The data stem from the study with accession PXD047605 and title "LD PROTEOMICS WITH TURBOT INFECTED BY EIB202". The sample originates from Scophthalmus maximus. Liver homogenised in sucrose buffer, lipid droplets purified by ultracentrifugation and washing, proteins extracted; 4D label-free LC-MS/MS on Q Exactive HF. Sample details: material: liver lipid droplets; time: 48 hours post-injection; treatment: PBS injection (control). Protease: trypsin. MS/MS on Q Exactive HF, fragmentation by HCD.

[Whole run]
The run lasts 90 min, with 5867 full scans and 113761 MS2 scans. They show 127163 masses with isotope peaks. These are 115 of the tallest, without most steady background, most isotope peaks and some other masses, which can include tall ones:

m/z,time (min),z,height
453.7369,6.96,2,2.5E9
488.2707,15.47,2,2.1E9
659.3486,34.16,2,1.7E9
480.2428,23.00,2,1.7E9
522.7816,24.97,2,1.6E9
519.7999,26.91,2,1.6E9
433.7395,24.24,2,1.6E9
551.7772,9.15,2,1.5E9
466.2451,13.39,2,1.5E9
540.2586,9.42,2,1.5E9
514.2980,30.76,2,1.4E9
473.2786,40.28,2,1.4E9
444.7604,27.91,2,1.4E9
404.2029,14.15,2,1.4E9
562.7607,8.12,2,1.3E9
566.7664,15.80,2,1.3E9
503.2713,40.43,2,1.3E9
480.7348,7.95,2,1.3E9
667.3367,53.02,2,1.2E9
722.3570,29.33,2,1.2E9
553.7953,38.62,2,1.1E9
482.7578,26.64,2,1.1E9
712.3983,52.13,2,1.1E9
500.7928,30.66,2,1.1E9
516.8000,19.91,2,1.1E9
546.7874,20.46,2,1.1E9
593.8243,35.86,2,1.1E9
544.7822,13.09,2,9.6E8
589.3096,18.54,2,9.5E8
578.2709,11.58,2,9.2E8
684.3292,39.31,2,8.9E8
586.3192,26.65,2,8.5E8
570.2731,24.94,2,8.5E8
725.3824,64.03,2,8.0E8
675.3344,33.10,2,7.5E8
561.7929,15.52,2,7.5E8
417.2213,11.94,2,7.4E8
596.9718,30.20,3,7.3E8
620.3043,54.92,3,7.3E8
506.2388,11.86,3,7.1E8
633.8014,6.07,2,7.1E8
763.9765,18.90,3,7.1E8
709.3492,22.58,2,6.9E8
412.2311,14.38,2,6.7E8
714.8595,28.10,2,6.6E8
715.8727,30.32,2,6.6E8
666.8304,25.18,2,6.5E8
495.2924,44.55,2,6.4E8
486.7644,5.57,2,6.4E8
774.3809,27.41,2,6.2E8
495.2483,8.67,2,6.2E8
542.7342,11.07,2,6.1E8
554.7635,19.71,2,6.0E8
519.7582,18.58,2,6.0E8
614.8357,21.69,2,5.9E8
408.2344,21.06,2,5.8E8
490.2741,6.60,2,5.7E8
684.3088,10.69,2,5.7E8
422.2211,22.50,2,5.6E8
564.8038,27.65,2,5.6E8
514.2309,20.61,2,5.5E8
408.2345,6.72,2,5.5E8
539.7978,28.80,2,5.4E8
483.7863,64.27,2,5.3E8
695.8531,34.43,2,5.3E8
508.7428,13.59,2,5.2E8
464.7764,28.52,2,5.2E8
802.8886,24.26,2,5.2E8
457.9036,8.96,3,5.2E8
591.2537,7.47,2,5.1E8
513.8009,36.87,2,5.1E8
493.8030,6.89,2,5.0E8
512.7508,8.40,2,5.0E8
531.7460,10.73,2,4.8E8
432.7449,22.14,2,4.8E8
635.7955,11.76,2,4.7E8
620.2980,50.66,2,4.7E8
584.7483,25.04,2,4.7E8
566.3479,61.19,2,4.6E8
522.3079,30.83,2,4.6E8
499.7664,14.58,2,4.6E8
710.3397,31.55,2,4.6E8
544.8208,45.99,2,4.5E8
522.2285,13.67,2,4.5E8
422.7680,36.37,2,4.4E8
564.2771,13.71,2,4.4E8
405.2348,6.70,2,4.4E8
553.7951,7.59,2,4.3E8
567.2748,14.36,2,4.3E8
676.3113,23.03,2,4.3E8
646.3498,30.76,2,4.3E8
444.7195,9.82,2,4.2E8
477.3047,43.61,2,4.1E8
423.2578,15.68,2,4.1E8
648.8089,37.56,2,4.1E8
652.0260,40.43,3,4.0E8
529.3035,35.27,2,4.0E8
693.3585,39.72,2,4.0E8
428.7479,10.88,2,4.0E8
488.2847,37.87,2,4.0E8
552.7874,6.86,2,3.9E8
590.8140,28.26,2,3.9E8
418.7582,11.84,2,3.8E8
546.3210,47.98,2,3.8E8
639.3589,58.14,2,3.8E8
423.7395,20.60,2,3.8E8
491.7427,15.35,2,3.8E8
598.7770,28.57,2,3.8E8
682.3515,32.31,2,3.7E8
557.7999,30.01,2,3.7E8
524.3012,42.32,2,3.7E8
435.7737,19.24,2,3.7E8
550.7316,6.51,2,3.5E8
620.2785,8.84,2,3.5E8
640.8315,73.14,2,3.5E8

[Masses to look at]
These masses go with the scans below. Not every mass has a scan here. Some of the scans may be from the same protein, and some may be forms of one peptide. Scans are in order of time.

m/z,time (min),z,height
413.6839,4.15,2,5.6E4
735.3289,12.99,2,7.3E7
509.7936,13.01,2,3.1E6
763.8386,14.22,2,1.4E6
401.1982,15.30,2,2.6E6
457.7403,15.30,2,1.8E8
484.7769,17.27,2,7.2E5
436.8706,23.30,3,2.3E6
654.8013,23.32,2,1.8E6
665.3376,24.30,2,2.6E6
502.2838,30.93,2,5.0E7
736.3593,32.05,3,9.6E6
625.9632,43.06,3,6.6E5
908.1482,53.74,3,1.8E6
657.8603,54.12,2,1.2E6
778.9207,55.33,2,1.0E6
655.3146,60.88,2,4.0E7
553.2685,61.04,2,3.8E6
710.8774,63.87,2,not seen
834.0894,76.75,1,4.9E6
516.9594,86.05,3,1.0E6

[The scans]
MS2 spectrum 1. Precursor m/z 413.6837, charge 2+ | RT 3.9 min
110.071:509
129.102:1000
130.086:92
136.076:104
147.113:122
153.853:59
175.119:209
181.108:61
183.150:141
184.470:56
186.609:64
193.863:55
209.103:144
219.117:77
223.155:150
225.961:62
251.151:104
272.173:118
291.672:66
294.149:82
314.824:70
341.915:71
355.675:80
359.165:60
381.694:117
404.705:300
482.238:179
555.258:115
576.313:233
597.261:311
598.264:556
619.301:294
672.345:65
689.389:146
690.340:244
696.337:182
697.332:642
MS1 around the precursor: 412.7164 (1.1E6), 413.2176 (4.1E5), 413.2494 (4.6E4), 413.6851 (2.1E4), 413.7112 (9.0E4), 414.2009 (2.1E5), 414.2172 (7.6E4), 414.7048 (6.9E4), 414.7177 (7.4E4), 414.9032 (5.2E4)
Putative peptide: unidentified

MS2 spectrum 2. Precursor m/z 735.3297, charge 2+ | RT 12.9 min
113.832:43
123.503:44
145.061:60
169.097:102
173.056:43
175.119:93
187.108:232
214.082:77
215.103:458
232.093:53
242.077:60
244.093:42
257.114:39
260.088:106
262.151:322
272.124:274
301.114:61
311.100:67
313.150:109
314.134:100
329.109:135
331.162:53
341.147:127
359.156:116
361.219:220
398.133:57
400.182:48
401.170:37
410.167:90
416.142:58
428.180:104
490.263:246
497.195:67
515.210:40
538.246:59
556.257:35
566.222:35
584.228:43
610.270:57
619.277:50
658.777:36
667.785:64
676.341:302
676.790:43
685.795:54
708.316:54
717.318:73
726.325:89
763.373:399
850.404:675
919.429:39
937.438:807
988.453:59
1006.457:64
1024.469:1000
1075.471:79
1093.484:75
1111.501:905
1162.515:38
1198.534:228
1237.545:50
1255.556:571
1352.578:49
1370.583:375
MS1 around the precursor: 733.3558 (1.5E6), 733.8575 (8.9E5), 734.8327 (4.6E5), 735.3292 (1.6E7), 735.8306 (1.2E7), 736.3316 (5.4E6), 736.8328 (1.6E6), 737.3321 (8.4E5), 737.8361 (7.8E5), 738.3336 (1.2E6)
Putative peptide: VDGSSSSSSWEVSR
Chance of being right: 0.99
From: Ig-like domain-containing protein (F2P81_022960, A0A6A4RW59)
Peak annotations:
175.12,y1
262.15,y2
361.22,y3
490.26,y4
676.34,y5
763.37,y6
850.40,y7
937.44,y8
1024.47,y9
1111.50,y10
556.26,y10 2+
1198.53,y11
1255.56,y12
1370.58,y13
685.80,y13 2+
215.10,b2
272.12,b3
359.16,b4
919.43,y8-H2O
1006.46,y9-H2O
1093.48,y10-H2O
1237.55,y12-H2O
619.28,y12-H2O 2+
1352.58,y13-H2O
676.79,y13-H2O 2+
341.15,b4-H2O
428.18,b5-H2O
515.21,b6-H2O
187.11,a2
331.16,a4
726.33,parent-H2O 2+
145.06,internal GS
173.06,internal DG
214.08,internal GSS-H2O
232.09,internal GSS
242.08,internal DGS-H2O
260.09,internal DGS

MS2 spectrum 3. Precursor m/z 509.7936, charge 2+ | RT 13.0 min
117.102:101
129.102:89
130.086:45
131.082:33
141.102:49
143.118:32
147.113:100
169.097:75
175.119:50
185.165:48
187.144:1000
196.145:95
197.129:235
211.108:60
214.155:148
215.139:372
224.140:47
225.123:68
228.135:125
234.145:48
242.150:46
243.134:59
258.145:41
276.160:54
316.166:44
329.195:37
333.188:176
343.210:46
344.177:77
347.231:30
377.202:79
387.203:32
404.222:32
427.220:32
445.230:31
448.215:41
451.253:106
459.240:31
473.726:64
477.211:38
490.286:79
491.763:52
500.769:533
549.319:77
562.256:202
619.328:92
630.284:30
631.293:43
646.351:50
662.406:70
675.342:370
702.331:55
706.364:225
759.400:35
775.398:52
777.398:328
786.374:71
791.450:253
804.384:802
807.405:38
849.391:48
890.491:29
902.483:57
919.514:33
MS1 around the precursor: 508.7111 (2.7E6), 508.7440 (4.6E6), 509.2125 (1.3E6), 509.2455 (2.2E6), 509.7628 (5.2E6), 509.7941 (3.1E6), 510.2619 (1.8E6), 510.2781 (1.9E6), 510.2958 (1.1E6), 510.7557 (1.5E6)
Putative peptide: VQEITTISK
Chance of being right: 0.90
From: Putative rab-interacting lysosomal protein (SMAX5B_013323, A0A2U9B525)
Peak annotations:
147.11,y1
234.15,y2
347.23,y3
549.32,y5
662.41,y6
791.45,y7
919.51,y8
228.14,b2
129.10,y1-H2O
130.09,y1-NH3
902.48,y8-NH3
451.25,y8-H2O 2+
211.11,b2-NH3
Likely also present: TLELNDGTR (2+), giving y1 175.12, b2 215.14, y3 333.19, y4 448.22, y5 562.26, y6 675.34, y7 804.38

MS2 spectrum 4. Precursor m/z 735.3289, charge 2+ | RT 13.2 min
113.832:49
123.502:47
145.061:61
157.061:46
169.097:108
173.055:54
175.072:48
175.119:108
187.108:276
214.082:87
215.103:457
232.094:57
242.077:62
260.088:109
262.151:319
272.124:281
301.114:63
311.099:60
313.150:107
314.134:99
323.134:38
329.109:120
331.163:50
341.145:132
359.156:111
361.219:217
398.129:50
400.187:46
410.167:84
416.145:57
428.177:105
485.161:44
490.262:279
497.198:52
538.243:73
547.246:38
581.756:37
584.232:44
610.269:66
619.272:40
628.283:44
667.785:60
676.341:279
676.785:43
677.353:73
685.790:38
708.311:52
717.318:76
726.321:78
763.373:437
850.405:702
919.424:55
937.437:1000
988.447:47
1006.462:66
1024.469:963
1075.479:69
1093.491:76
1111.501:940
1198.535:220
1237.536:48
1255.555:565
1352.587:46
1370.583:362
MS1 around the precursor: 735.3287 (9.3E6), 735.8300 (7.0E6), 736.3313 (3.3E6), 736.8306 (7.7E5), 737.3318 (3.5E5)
The same precursor as scan 2 and at about the same time. The peaks in common include that scan's y7, y8, y9, y10, y11, y12, y13 and y13 2+.
Putative peptide: VDGSSSSSSWEVSR
Chance of being right: 0.99
From: Ig-like domain-containing protein (F2P81_022960, A0A6A4RW59)
Peak annotations:
175.12,y1
262.15,y2
361.22,y3
490.26,y4
676.34,y5
763.37,y6
850.41,y7
937.44,y8
1024.47,y9
1111.50,y10
1198.54,y11
1255.56,y12
628.28,y12 2+
1370.58,y13
685.79,y13 2+
215.10,b2
272.12,b3
359.16,b4
919.42,y8-H2O
1006.46,y9-H2O
1093.49,y10-H2O
547.25,y10-H2O 2+
1237.54,y12-H2O
619.27,y12-H2O 2+
676.79,y13-H2O 2+
341.15,b4-H2O
428.18,b5-H2O
187.11,a2
331.16,a4
726.32,parent-H2O 2+
145.06,internal GS
157.06,internal SS-H2O
173.06,internal DG
175.07,internal SS
214.08,internal GSS-H2O
232.09,internal GSS
242.08,internal DGS-H2O
260.09,internal DGS

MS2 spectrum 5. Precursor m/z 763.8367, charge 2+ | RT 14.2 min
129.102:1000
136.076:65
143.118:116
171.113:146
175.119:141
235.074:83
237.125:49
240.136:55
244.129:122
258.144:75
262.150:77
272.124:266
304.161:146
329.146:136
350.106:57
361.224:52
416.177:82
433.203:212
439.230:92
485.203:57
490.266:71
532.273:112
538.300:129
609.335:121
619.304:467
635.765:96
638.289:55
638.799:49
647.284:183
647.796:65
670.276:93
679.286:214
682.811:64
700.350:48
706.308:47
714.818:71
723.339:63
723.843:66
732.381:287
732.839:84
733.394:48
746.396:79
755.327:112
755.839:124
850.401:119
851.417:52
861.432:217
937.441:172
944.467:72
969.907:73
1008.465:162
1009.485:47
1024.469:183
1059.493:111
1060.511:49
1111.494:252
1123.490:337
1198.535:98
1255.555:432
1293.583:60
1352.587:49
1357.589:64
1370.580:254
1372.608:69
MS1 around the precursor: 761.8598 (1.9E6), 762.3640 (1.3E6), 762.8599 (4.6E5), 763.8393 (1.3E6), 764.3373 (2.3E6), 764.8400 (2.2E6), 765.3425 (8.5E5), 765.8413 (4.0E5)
Compared with scan 2, this peptide measures about 57.01 Da heavier. Shared peaks include that scan's y4, y7, y8, y9, y10, y11, y12 and y13. Moved by the same mass: scan 2's b2 to 272.12, b3 to 329.15, b4 to 416.18.
Putative peptide: (+57.02)-VDGSSSSSSWEVSR
Chance of being right: 0.85
Could also be: another sequence or form - 0.15
From: Ig-like domain-containing protein (F2P81_022960, A0A6A4RW59)
Peak annotations:
175.12,y1
262.15,y2
490.27,y4
850.40,y7
937.44,y8
1024.47,y9
1111.49,y10
1198.54,y11
1255.56,y12
1370.58,y13
272.12,b2
329.15,b3
416.18,b4
485.20,b5-H2O
129.10,a1
244.13,a2
755.33,parent-NH3 2+

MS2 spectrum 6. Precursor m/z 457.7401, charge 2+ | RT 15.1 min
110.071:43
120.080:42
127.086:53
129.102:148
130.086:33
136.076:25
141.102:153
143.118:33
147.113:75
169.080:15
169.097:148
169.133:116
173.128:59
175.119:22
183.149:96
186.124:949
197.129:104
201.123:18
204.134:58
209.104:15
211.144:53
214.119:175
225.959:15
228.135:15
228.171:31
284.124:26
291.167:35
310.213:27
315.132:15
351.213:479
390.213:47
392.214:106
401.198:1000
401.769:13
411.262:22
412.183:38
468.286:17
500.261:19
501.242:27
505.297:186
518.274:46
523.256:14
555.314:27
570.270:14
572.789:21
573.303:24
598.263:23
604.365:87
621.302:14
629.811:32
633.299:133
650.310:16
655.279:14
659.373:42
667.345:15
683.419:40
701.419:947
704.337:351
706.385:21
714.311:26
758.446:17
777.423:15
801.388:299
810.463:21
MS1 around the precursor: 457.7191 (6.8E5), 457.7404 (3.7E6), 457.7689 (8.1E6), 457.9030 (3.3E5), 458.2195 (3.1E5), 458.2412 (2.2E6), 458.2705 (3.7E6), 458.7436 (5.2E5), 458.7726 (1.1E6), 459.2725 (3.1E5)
Putative peptide: LPADQWGK
Chance of being right: 0.99
From: Ig-like domain-containing protein (F2P81_022960, A0A6A4RW59)
Peak annotations:
147.11,y1
204.13,y2
390.21,y3
518.27,y4
633.30,y5
704.34,y6
801.39,y7
401.20,y7 2+
211.14,b2
129.10,y1-H2O
130.09,y1-NH3
186.12,y2-H2O
500.26,y4-H2O
501.24,y4-NH3
183.15,a2
284.12,internal PAD
315.13,internal ADQ
412.18,internal PADQ
598.26,internal PADQW
655.28,internal PADQWG
Likely also present: NVPVITGSK (2+), giving b2 214.12, y3 291.17, y4 392.21, y5 505.30, y6 604.37, y7 701.42

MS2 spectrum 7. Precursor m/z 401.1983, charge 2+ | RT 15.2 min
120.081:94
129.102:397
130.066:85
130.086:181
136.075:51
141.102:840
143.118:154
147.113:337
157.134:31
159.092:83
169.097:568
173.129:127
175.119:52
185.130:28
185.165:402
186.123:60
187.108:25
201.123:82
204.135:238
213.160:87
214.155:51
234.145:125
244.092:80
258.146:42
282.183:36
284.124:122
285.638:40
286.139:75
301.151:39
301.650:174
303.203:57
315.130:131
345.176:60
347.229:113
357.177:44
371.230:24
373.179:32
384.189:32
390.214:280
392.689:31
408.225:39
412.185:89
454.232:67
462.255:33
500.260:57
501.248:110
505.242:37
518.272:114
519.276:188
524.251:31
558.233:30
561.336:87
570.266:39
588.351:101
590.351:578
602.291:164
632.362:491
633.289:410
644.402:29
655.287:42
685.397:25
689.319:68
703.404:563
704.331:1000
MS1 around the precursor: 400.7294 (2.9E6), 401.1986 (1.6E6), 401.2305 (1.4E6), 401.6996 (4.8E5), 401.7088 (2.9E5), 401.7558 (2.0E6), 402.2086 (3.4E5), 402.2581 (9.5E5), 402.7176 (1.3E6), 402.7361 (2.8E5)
Against scan 6, this peptide measures about 113.08 Da lighter. The two peak together, so the shorter may have broken off the longer in the ion source. Shared peaks include scan 6's y1, y2, y3, y4 and y6.
Putative peptide: PADQWGK
Chance of being right: 0.99
From: Ig-like domain-containing protein (F2P81_022960, A0A6A4RW59)
Peak annotations:
147.11,y1
204.14,y2
390.21,y3
518.27,y4
704.33,y6
169.10,b2
284.12,b3
412.19,b4
655.29,b6
129.10,y1-H2O
130.09,y1-NH3
186.12,y2-H2O
187.11,y2-NH3
500.26,y4-H2O
501.25,y4-NH3
141.10,a2
384.19,a4
392.69,parent-NH3 2+
244.09,internal DQ
315.13,internal ADQ
159.09,imm W

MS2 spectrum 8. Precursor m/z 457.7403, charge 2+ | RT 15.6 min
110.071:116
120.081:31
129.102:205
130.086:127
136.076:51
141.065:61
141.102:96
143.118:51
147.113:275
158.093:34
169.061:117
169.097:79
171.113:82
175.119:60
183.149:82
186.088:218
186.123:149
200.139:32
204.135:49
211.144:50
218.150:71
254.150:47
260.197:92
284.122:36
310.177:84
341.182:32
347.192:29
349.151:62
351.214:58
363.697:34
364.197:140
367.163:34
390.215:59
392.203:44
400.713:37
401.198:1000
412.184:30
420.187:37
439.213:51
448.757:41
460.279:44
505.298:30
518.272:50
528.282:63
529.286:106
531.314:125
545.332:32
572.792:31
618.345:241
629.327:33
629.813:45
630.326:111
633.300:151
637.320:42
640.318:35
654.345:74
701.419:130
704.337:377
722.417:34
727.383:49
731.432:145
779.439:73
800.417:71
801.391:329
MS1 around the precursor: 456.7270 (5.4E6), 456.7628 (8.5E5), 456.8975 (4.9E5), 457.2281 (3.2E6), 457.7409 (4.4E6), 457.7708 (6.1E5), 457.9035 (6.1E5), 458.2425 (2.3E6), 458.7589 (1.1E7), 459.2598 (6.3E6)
Same precursor as scan 6 and at about the same time. The peaks in common include scan 6's y1, y2, y3, y4, y5, y6, y7 and y7 2+.
Putative peptide: LPADQWGK
Chance of being right: 0.99
From: Ig-like domain-containing protein (F2P81_022960, A0A6A4RW59)
Peak annotations:
147.11,y1
204.14,y2
390.22,y3
518.27,y4
633.30,y5
704.34,y6
801.39,y7
401.20,y7 2+
211.14,b2
129.10,y1-H2O
130.09,y1-NH3
186.12,y2-H2O
183.15,a2
284.12,internal PAD
412.18,internal PADQ

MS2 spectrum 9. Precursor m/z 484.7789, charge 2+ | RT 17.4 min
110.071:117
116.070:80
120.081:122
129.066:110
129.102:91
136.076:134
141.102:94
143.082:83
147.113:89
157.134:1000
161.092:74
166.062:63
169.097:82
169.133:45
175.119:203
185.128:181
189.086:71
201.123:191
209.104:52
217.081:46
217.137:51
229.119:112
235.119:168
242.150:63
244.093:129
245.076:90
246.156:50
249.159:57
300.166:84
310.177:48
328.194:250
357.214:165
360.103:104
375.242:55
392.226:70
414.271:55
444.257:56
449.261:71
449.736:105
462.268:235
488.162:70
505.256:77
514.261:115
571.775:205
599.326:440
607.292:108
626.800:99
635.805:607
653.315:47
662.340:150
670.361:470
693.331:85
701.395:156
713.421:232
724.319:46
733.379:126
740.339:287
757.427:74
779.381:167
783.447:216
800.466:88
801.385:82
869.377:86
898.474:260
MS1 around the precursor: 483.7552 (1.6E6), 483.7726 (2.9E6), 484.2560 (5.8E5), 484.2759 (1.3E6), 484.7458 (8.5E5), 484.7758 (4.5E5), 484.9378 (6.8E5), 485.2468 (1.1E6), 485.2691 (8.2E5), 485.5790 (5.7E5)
Putative peptide: APVNAELVR
Chance of being right: 0.70
Could also be: another sequence or form - 0.30
From: Ubiquitin-like modifier-activating enzyme 6 (uba6, A0A8D3CLQ4), if the peptide is right
Peak annotations:
175.12,y1
701.40,y6
800.47,y7
449.26,y8 2+
169.10,b2
392.23,y7-NH3 2+
141.10,a2
Likely also present: AIGADEDLAHSSIR (3+), giving b2 185.13, b3 242.15, y4 462.27, y5 599.33, y6 670.36, y7 783.45, y8 898.47

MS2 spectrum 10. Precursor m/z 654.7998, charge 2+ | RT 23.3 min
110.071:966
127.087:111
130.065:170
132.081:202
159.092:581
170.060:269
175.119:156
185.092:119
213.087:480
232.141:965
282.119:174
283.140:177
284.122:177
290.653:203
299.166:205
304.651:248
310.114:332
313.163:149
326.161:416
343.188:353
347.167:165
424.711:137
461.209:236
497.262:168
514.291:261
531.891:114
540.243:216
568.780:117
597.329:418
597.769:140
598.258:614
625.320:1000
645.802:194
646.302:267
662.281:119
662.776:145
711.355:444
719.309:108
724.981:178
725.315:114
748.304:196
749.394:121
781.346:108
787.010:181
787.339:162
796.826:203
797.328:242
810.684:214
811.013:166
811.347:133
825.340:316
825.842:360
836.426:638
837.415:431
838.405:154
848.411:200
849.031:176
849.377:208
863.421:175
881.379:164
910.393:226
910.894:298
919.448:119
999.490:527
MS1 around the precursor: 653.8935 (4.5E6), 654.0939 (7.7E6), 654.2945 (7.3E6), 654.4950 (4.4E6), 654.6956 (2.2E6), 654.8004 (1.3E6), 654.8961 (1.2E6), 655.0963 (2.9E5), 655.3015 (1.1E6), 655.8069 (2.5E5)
Putative peptide: DGHYSWSSTLR
Chance of being right: 0.99
From: Ig-like domain-containing protein (F2P81_022960, A0A6A4RW59)
Peak annotations:
175.12,y1
749.39,y6
836.43,y7
999.49,y8
568.78,y9 2+
310.11,b3
282.12,a3
645.80,parent-H2O 2+
110.07,imm H
159.09,imm W
646.30,parent-H2O 2+ 13C
Likely also present: WRPGQPDAWTNHGLGPGDEDC(+57.02)AHLHNDGR (5+), giving y2 232.14, b2 343.19, y3 347.17, y4 461.21, b4 497.26, b5 625.32, y6 711.36, y7 848.41, y8 919.45

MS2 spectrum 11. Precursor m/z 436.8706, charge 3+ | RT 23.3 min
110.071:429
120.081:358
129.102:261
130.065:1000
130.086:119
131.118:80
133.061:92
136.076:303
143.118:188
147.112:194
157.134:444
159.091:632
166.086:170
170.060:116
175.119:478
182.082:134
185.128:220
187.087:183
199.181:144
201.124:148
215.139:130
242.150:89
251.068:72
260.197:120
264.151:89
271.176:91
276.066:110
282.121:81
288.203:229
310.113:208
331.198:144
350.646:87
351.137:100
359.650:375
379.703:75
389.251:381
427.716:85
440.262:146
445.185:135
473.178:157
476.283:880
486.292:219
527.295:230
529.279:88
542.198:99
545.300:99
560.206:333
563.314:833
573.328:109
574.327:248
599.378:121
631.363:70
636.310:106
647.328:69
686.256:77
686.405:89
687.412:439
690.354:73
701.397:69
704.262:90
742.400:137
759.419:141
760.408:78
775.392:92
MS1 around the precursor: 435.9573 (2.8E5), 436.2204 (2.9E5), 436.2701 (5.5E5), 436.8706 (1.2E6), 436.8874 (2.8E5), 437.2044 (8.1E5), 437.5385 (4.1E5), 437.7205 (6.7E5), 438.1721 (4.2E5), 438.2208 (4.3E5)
Putative peptide: DGHYSWSSTLR
Chance of being right: 0.99
From: Ig-like domain-containing protein (F2P81_022960, A0A6A4RW59)
Peak annotations:
175.12,y1
288.20,y2
389.25,y3
476.28,y4
563.31,y5
310.11,b3
473.18,b4
560.21,b5
271.18,y2-NH3
545.30,y5-H2O
542.20,b5-H2O
282.12,a3
445.19,a4
110.07,imm H
136.08,imm Y
159.09,imm W

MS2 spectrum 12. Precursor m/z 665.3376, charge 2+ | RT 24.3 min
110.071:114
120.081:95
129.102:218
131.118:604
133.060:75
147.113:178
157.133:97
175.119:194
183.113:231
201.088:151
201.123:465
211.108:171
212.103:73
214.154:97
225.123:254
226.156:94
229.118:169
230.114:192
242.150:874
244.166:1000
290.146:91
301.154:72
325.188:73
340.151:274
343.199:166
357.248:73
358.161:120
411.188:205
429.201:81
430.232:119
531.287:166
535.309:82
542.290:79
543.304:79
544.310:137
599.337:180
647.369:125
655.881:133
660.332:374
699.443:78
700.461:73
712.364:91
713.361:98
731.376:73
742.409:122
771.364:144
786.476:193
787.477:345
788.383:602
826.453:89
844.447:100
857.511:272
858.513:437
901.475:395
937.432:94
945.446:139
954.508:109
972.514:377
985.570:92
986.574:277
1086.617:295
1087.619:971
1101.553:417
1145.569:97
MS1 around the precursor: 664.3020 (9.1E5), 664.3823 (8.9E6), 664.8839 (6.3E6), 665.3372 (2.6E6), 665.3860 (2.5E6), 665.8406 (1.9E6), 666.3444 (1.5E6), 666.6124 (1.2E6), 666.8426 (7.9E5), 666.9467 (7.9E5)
Putative peptide: EVEALQEQLDR
Chance of being right: 0.99
From: Putative rab-interacting lysosomal protein (SMAX5B_013323, A0A2U9B525)
Peak annotations:
175.12,y1
290.15,y2
531.29,y4
660.33,y5
788.38,y6
901.48,y7
972.51,y8
1101.55,y9
229.12,b2
358.16,b3
429.20,b4
771.36,y6-NH3
954.51,y8-H2O
211.11,b2-H2O
340.15,b3-H2O
411.19,b4-H2O
201.12,a2
Likely also present: LQTQASATVAIPK (2+), giving y1 147.11, b2 242.15, y2 244.17, b3 343.20, y3 357.25, b5 542.29, y7 699.44, y8 786.48, y9 857.51, y10 985.57, y11 1086.62

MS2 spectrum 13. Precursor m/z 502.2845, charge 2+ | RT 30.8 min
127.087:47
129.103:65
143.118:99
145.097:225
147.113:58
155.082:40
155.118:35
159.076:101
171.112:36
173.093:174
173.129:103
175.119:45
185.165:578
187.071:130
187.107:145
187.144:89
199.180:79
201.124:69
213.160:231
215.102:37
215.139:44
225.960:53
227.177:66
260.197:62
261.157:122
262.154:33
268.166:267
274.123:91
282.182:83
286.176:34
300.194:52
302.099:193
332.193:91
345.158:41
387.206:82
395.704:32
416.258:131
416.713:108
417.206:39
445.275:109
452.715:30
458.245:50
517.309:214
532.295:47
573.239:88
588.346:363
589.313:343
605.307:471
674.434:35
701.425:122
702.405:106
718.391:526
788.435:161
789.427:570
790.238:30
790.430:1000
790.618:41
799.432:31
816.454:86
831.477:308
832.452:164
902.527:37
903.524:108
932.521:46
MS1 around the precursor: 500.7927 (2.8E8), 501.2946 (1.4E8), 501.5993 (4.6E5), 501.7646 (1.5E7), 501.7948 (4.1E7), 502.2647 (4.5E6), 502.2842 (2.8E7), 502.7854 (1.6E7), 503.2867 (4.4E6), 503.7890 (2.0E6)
Putative peptide: ATLLC(+57.02)LANK
Chance of being right: 0.99
From: Ig-like domain-containing protein (F2P81_022960, A0A6A4RW59)
Peak annotations:
147.11,y1
261.16,y2
332.19,y3
445.28,y4
605.31,y5
718.39,y6
831.48,y7
932.52,y8
173.09,b2
286.18,b3
129.10,y1-H2O
155.08,b2-H2O
268.17,b3-H2O
145.10,a2
345.16,internal C(+57.02)LA
387.21,internal LLC(+57.02)
458.25,internal LC(+57.02)LA

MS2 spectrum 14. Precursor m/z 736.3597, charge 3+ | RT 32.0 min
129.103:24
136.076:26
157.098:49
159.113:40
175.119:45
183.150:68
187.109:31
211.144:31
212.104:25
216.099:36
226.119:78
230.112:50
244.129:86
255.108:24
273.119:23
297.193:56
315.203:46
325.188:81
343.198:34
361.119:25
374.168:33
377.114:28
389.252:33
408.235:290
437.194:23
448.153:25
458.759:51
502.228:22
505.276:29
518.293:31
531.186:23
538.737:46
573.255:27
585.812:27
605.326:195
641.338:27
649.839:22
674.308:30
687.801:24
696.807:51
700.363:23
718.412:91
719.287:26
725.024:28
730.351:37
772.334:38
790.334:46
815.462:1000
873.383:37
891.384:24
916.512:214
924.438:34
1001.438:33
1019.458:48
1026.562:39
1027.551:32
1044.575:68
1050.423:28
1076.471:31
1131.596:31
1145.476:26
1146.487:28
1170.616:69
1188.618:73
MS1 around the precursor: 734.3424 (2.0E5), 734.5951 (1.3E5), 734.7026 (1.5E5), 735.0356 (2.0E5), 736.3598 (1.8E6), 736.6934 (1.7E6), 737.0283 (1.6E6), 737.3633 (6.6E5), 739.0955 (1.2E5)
Putative peptide: VGSVSC(+57.02)EATQGSQTPLSETLR
Chance of being right: 0.99
From: Ig-like domain-containing protein (F2P81_022960, A0A6A4RW59)
Peak annotations:
175.12,y1
389.25,y3
518.29,y4
605.33,y5
718.41,y6
815.46,y7
408.24,y7 2+
916.51,y8
458.76,y8 2+
1044.58,y9
1131.60,y10
1188.62,y11
157.10,b2
244.13,b3
343.20,b4
790.33,b8
891.38,b9
1019.46,b10
1076.47,b11
1026.56,y9-H2O
1027.55,y9-NH3
1170.62,y11-H2O
585.81,y11-H2O 2+
649.84,y12-H2O 2+
700.36,y13-H2O 2+
924.44,y17-NH3 2+
226.12,b3-H2O
325.19,b4-H2O
772.33,b8-H2O
873.38,b9-H2O
1001.44,b10-H2O
1145.48,b12-H2O
1146.49,b12-NH3
129.10,a2
315.20,a4
730.35,parent-H2O 3+
159.11,internal SV-CO
183.15,internal PL-CO
187.11,internal SV
211.14,internal PL
212.10,internal TQ-H2O
216.10,internal SQ
230.11,internal TQ
255.11,internal QGS-H2O
273.12,internal QGS
361.12,internal C(+57.02)EA
374.17,internal TQGS
377.11,internal SC(+57.02)E
448.15,internal SC(+57.02)EA

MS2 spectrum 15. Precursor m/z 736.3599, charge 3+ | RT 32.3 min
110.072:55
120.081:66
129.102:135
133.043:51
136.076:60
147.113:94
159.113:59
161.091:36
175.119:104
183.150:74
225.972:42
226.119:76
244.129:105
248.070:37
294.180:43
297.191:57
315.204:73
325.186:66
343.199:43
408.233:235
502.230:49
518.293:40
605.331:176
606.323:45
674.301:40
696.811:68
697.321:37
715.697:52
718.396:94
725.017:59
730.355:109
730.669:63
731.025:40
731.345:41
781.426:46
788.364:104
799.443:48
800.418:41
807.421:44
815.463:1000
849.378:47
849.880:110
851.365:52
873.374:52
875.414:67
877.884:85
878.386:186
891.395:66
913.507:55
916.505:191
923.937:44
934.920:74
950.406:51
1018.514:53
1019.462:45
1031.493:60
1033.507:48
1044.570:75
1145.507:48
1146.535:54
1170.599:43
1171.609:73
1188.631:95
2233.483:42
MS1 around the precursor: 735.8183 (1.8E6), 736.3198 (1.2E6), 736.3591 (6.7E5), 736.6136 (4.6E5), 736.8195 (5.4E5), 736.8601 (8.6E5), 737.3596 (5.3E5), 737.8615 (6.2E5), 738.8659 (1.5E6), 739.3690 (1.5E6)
Same precursor as scan 14 and at about the same time. Shared peaks include that scan's y4, y5, y6, y7, y7 2+, y8, y9 and y11.
Putative peptide: VGSVSC(+57.02)EATQGSQTPLSETLR
Chance of being right: 0.99
From: Ig-like domain-containing protein (F2P81_022960, A0A6A4RW59)
Peak annotations:
175.12,y1
518.29,y4
605.33,y5
718.40,y6
815.46,y7
408.23,y7 2+
916.51,y8
1044.57,y9
1188.63,y11
244.13,b3
343.20,b4
891.40,b9
1019.46,b10
1170.60,y11-H2O
1171.61,y11-NH3
800.42,y15-H2O 2+
923.94,y17-H2O 2+
226.12,b3-H2O
325.19,b4-H2O
873.37,b9-H2O
1145.51,b12-H2O
129.10,a2
315.20,a4
730.36,parent-H2O 3+
730.67,parent-NH3 3+
248.07,internal SC(+57.02)
133.04,imm C(cam)

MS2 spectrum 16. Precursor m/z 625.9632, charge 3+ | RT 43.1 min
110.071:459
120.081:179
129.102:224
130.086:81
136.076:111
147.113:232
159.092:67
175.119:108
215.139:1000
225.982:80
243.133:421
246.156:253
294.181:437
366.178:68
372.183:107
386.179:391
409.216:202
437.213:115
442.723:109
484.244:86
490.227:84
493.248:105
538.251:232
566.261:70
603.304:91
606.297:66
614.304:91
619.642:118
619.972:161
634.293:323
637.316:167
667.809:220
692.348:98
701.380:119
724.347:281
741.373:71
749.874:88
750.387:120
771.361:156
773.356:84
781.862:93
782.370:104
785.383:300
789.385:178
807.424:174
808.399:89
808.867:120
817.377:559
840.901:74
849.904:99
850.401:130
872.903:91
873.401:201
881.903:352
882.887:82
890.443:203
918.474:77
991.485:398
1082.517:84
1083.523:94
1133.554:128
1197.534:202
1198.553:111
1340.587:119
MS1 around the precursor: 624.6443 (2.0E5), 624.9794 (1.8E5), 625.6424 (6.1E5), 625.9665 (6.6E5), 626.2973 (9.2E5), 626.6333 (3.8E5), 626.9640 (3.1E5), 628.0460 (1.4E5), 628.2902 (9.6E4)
Putative peptide: no peptide assigned

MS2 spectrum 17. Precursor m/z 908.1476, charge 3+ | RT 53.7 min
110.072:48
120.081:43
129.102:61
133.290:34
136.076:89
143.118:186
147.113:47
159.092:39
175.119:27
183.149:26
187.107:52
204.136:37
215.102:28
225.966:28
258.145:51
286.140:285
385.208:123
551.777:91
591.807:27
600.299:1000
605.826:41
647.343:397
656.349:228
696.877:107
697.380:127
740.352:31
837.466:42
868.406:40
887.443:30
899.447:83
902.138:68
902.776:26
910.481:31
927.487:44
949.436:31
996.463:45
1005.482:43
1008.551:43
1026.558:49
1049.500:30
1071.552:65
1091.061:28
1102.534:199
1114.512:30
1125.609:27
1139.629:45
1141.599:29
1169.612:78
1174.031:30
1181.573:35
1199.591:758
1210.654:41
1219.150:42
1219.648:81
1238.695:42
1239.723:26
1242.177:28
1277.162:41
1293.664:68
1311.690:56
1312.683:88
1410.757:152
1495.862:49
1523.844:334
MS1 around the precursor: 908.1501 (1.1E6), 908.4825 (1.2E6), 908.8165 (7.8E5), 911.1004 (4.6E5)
Putative peptide: (+57.02)-LDVGSDVRPTLTVLPPSSEELQQGK
Chance of being right: 0.30
Could also be: LD(+57.02)VGSDVRPTLTVLPPSSEELQQGK - 0.05; another sequence or form - 0.65
Localization is not certain.
From: Ig-like domain-containing protein (F2P81_022960, A0A6A4RW59), if the peptide is right
Peak annotations for the first candidate:
147.11,y1
204.14,y2
1005.48,y9
1102.53,y10
551.78,y10 2+
1199.59,y11
600.30,y11 2+
1312.68,y12
1169.61,y22 2+
1219.15,y23 2+
286.14,b2
385.21,b3
605.83,b11 2+
1311.69,b12
656.35,b12 2+
1410.76,b13
1523.84,b14
129.10,y1-H2O
187.11,y2-NH3
1181.57,y11-H2O
647.34,b12-H2O 2+
696.88,b13-H2O 2+
143.12,a1
258.15,a2
902.14,parent-H2O 3+
215.10,internal DV
697.38,b13-H2O 2+ 13C
1219.65,y23 2+ 13C

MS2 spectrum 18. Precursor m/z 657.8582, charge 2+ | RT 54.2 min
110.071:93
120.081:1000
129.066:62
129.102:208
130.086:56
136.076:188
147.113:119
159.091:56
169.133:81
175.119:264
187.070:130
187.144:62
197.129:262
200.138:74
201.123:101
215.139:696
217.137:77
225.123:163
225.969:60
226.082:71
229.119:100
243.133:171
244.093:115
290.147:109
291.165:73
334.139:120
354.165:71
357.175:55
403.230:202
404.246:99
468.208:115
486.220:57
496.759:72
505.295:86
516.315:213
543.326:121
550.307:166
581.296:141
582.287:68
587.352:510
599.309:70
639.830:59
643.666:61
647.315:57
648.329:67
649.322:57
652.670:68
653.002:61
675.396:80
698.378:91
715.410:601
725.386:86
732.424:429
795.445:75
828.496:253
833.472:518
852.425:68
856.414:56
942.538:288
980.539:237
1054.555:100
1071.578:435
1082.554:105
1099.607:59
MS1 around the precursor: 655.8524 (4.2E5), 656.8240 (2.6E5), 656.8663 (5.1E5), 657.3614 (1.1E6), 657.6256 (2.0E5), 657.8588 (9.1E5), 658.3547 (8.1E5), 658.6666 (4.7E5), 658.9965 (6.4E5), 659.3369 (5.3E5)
Putative peptide: EIENLQALLDR selected as M+1
Chance of being right: 0.99
From: Putative rab-interacting lysosomal protein (SMAX5B_013323, A0A2U9B525)
Peak annotations:
175.12,y1
290.15,y2
403.23,y3
516.32,y4
587.35,y5
715.41,y6
828.50,y7
942.54,y8
1071.58,y9
243.13,b2
486.22,b4
599.31,b5
698.38,y6-NH3
1054.56,y9-NH3
225.12,b2-H2O
354.17,b3-H2O
468.21,b4-H2O
581.30,b5-H2O
215.14,a2
201.12,internal LD-CO
226.08,internal EN-H2O
229.12,internal LD
244.09,internal EN
357.18,internal IEN

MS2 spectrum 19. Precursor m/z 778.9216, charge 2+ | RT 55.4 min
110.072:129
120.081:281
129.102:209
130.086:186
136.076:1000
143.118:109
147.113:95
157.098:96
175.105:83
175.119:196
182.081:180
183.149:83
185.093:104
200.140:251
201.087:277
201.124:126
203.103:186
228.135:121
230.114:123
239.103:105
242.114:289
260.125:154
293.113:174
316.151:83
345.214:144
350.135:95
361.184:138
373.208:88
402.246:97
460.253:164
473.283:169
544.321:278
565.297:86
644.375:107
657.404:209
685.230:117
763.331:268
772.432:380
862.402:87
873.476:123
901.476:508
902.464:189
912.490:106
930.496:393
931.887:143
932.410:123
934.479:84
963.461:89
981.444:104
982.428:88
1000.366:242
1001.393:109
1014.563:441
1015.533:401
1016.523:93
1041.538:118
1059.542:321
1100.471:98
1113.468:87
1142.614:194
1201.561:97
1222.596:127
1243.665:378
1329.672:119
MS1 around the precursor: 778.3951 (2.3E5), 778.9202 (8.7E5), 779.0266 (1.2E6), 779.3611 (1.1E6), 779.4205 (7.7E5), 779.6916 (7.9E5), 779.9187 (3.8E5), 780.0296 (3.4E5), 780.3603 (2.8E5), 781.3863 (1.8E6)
Putative peptide: EAITQLEQAIVADR
Chance of being right: 0.99
From: Ubiquitin-like modifier-activating enzyme 6 (uba6, A0A8D3CLQ4)
Peak annotations:
175.12,y1
361.18,y3
460.25,y4
644.38,y6
772.43,y7
901.48,y8
1014.56,y9
1142.61,y10
1243.67,y11
201.09,b2
Likely also present: M(+15.99)DM(+15.99)FQTVDLYEGTDLAAVQR (3+), giving y3 402.25, y4 473.28, y5 544.32, y6 657.40, b5 685.23, y8 873.48, y9 930.50, y10 1059.54, b9 1113.47

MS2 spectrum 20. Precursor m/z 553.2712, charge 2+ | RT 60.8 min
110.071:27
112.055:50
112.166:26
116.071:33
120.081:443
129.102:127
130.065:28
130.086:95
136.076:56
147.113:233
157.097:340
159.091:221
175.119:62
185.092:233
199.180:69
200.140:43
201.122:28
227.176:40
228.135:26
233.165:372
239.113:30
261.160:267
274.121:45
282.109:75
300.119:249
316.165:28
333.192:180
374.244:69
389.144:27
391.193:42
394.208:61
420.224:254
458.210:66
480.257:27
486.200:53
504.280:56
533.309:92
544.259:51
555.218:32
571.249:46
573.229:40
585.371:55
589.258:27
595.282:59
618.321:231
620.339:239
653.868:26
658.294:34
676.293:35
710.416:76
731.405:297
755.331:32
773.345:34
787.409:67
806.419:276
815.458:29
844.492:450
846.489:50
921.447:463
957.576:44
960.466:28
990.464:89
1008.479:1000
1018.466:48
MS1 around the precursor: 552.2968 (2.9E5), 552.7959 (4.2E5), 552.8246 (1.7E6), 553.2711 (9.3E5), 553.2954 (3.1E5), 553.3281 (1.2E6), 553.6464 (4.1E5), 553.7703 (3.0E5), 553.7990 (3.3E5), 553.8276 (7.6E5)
Putative peptide: PSDWSLSWK
Chance of being right: 0.99
From: Ig-like domain-containing protein (F2P81_022960, A0A6A4RW59)
Peak annotations:
147.11,y1
333.19,y2
420.22,y3
533.31,y4
620.34,y5
806.42,y6
921.45,y7
1008.48,y8
185.09,b2
300.12,b3
486.20,b4
573.23,b5
773.35,b7
129.10,y1-H2O
130.09,y1-NH3
316.17,y2-NH3
990.46,y8-H2O
282.11,b3-H2O
555.22,b5-H2O
755.33,b7-H2O
157.10,a2
544.26,parent-H2O 2+
201.12,internal SL
274.12,internal WS
389.14,internal SDW
159.09,imm W

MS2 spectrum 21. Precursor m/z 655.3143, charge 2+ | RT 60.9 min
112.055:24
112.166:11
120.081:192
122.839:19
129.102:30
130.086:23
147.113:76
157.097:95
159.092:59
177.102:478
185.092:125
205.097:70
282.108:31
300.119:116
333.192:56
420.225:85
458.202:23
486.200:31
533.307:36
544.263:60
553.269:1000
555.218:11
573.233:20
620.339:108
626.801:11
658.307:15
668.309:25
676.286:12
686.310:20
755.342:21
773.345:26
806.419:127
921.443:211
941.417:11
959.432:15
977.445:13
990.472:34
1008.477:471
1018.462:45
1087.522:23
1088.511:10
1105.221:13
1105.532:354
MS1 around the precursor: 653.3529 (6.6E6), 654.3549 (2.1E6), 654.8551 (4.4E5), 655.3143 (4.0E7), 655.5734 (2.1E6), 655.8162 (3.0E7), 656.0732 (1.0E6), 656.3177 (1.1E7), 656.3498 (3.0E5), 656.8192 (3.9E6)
Relative to scan 20, the neutral mass is about 204.09 Da heavier. Recurring here: that scan's y1, y2, y3, y4, y5, y6, y7 and y8. Moved by the same mass: scan 20's b7 to 977.45 (b9 here).
Putative peptide: GFPSDWSLSWK
Chance of being right: 0.99
From: Ig-like domain-containing protein (F2P81_022960, A0A6A4RW59)
Peak annotations:
147.11,y1
333.19,y2
420.23,y3
533.31,y4
620.34,y5
806.42,y6
921.44,y7
1008.48,y8
1105.53,y9
553.27,y9 2+
626.80,y10 2+
205.10,b2
977.45,b9
129.10,y1-H2O
130.09,y1-NH3
990.47,y8-H2O
1087.52,y9-H2O
1088.51,y9-NH3
544.26,y9-H2O 2+
486.20,b5-H2O
959.43,b9-H2O
177.10,a2
157.10,internal PS-CO
185.09,internal PS
282.11,internal PSD-H2O
300.12,internal PSD
573.23,internal PSDWS
686.31,internal PSDWSL
120.08,imm F
159.09,imm W

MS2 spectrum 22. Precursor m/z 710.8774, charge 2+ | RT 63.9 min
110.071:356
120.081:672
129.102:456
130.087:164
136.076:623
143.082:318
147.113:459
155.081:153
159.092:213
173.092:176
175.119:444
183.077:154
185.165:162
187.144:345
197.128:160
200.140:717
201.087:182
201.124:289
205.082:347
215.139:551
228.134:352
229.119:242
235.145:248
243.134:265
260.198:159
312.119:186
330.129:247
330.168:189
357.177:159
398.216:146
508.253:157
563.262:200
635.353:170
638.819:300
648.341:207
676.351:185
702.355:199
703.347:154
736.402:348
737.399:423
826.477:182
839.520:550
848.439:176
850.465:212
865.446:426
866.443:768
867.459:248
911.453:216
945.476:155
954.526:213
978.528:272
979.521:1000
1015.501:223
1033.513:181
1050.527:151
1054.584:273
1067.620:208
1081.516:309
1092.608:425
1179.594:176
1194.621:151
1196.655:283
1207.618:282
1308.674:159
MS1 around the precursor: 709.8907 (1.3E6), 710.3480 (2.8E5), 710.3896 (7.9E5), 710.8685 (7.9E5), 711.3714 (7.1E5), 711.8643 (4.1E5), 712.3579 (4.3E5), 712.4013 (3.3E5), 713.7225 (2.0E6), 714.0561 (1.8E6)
Putative peptide: EAELLETFEAIR
Chance of being right: 0.90
From: Putative rab-interacting lysosomal protein (SMAX5B_013323, A0A2U9B525)
Peak annotations:
175.12,y1
635.35,y5
736.40,y6
865.45,y7
978.53,y8
201.09,b2
330.13,b3
183.08,b2-H2O
312.12,b3-H2O
173.09,a2
702.36,parent-NH3 2+
120.08,imm F

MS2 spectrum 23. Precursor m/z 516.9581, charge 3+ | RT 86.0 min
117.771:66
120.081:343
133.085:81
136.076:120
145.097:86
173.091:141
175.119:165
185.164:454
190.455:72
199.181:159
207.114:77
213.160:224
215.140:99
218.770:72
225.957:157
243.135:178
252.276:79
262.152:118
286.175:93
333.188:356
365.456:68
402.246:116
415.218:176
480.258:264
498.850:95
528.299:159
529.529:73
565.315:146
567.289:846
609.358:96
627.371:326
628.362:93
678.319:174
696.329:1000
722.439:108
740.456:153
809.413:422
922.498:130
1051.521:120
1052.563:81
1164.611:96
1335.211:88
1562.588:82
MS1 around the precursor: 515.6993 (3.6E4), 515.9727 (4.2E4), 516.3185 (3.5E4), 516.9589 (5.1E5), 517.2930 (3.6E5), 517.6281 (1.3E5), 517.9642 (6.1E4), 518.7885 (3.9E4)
Putative peptide: LVTALELLESFASR
Chance of being right: 0.99
From: Putative rab-interacting lysosomal protein (SMAX5B_013323, A0A2U9B525)
Peak annotations:
175.12,y1
262.15,y2
333.19,y3
480.26,y4
567.29,y5
696.33,y6
809.41,y7
922.50,y8
1164.61,y10
213.16,b2
627.37,b6
740.46,b7
678.32,y6-H2O
609.36,b6-H2O
722.44,b7-H2O
185.16,a2
145.10,internal TA-CO
173.09,internal TA
215.14,internal LE-CO
243.14,internal LE
286.18,internal TAL
415.22,internal TALE
120.08,imm F

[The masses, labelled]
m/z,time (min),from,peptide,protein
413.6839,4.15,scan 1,not assigned,-
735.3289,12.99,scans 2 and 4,VDGSSSSSSWEVSR,Ig-like domain-containing protein (A0A6A4RW59)
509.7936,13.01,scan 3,VQEITTISK,Putative rab-interacting lysosomal protein (A0A2U9B525)
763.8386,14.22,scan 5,(+57.02)-VDGSSSSSSWEVSR,Ig-like domain-containing protein (A0A6A4RW59)
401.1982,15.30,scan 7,PADQWGK,Ig-like domain-containing protein (A0A6A4RW59)
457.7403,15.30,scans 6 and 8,LPADQWGK,Ig-like domain-containing protein (A0A6A4RW59)
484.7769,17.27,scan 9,APVNAELVR (uncertain),"uba6, if the peptide is right"
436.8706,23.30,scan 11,DGHYSWSSTLR,Ig-like domain-containing protein (A0A6A4RW59)
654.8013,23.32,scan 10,DGHYSWSSTLR,Ig-like domain-containing protein (A0A6A4RW59)
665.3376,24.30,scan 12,EVEALQEQLDR,Putative rab-interacting lysosomal protein (A0A2U9B525)
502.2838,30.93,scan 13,ATLLC(+57.02)LANK,Ig-like domain-containing protein (A0A6A4RW59)
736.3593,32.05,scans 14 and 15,VGSVSC(+57.02)EATQGSQTPLSETLR,Ig-like domain-containing protein (A0A6A4RW59)
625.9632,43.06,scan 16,not assigned,-
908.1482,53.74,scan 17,(+57.02)-LDVGSDVRPTLTVLPPSSEELQQGK (only a guess),"Ig-like domain-containing protein (A0A6A4RW59), if the peptide is right"
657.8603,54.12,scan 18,EIENLQALLDR selected as M+1,Putative rab-interacting lysosomal protein (A0A2U9B525)
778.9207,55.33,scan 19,EAITQLEQAIVADR,uba6
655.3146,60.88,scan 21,GFPSDWSLSWK,Ig-like domain-containing protein (A0A6A4RW59)
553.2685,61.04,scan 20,PSDWSLSWK,Ig-like domain-containing protein (A0A6A4RW59)
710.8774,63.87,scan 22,EAELLETFEAIR,Putative rab-interacting lysosomal protein (A0A2U9B525)
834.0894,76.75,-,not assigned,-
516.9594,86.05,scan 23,LVTALELLESFASR,Putative rab-interacting lysosomal protein (A0A2U9B525)

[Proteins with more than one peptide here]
- Scans 2, 4, 5, 6, 7, 8, 10, 11, 13, 14, 15, 20 and 21: 8 peptides of Ig-like domain-containing protein (F2P81_022960, A0A6A4RW59). These scans cover residues 72-105 and 113-152 of its 159 residues. Scan 17 may belong here too.
- Scans 3, 12, 18, 22 and 23: 5 peptides of Putative rab-interacting lysosomal protein (SMAX5B_013323, A0A2U9B525). These scans cover residues 58-71, 79-90, 185-204 and 243-253 of its 432 residues.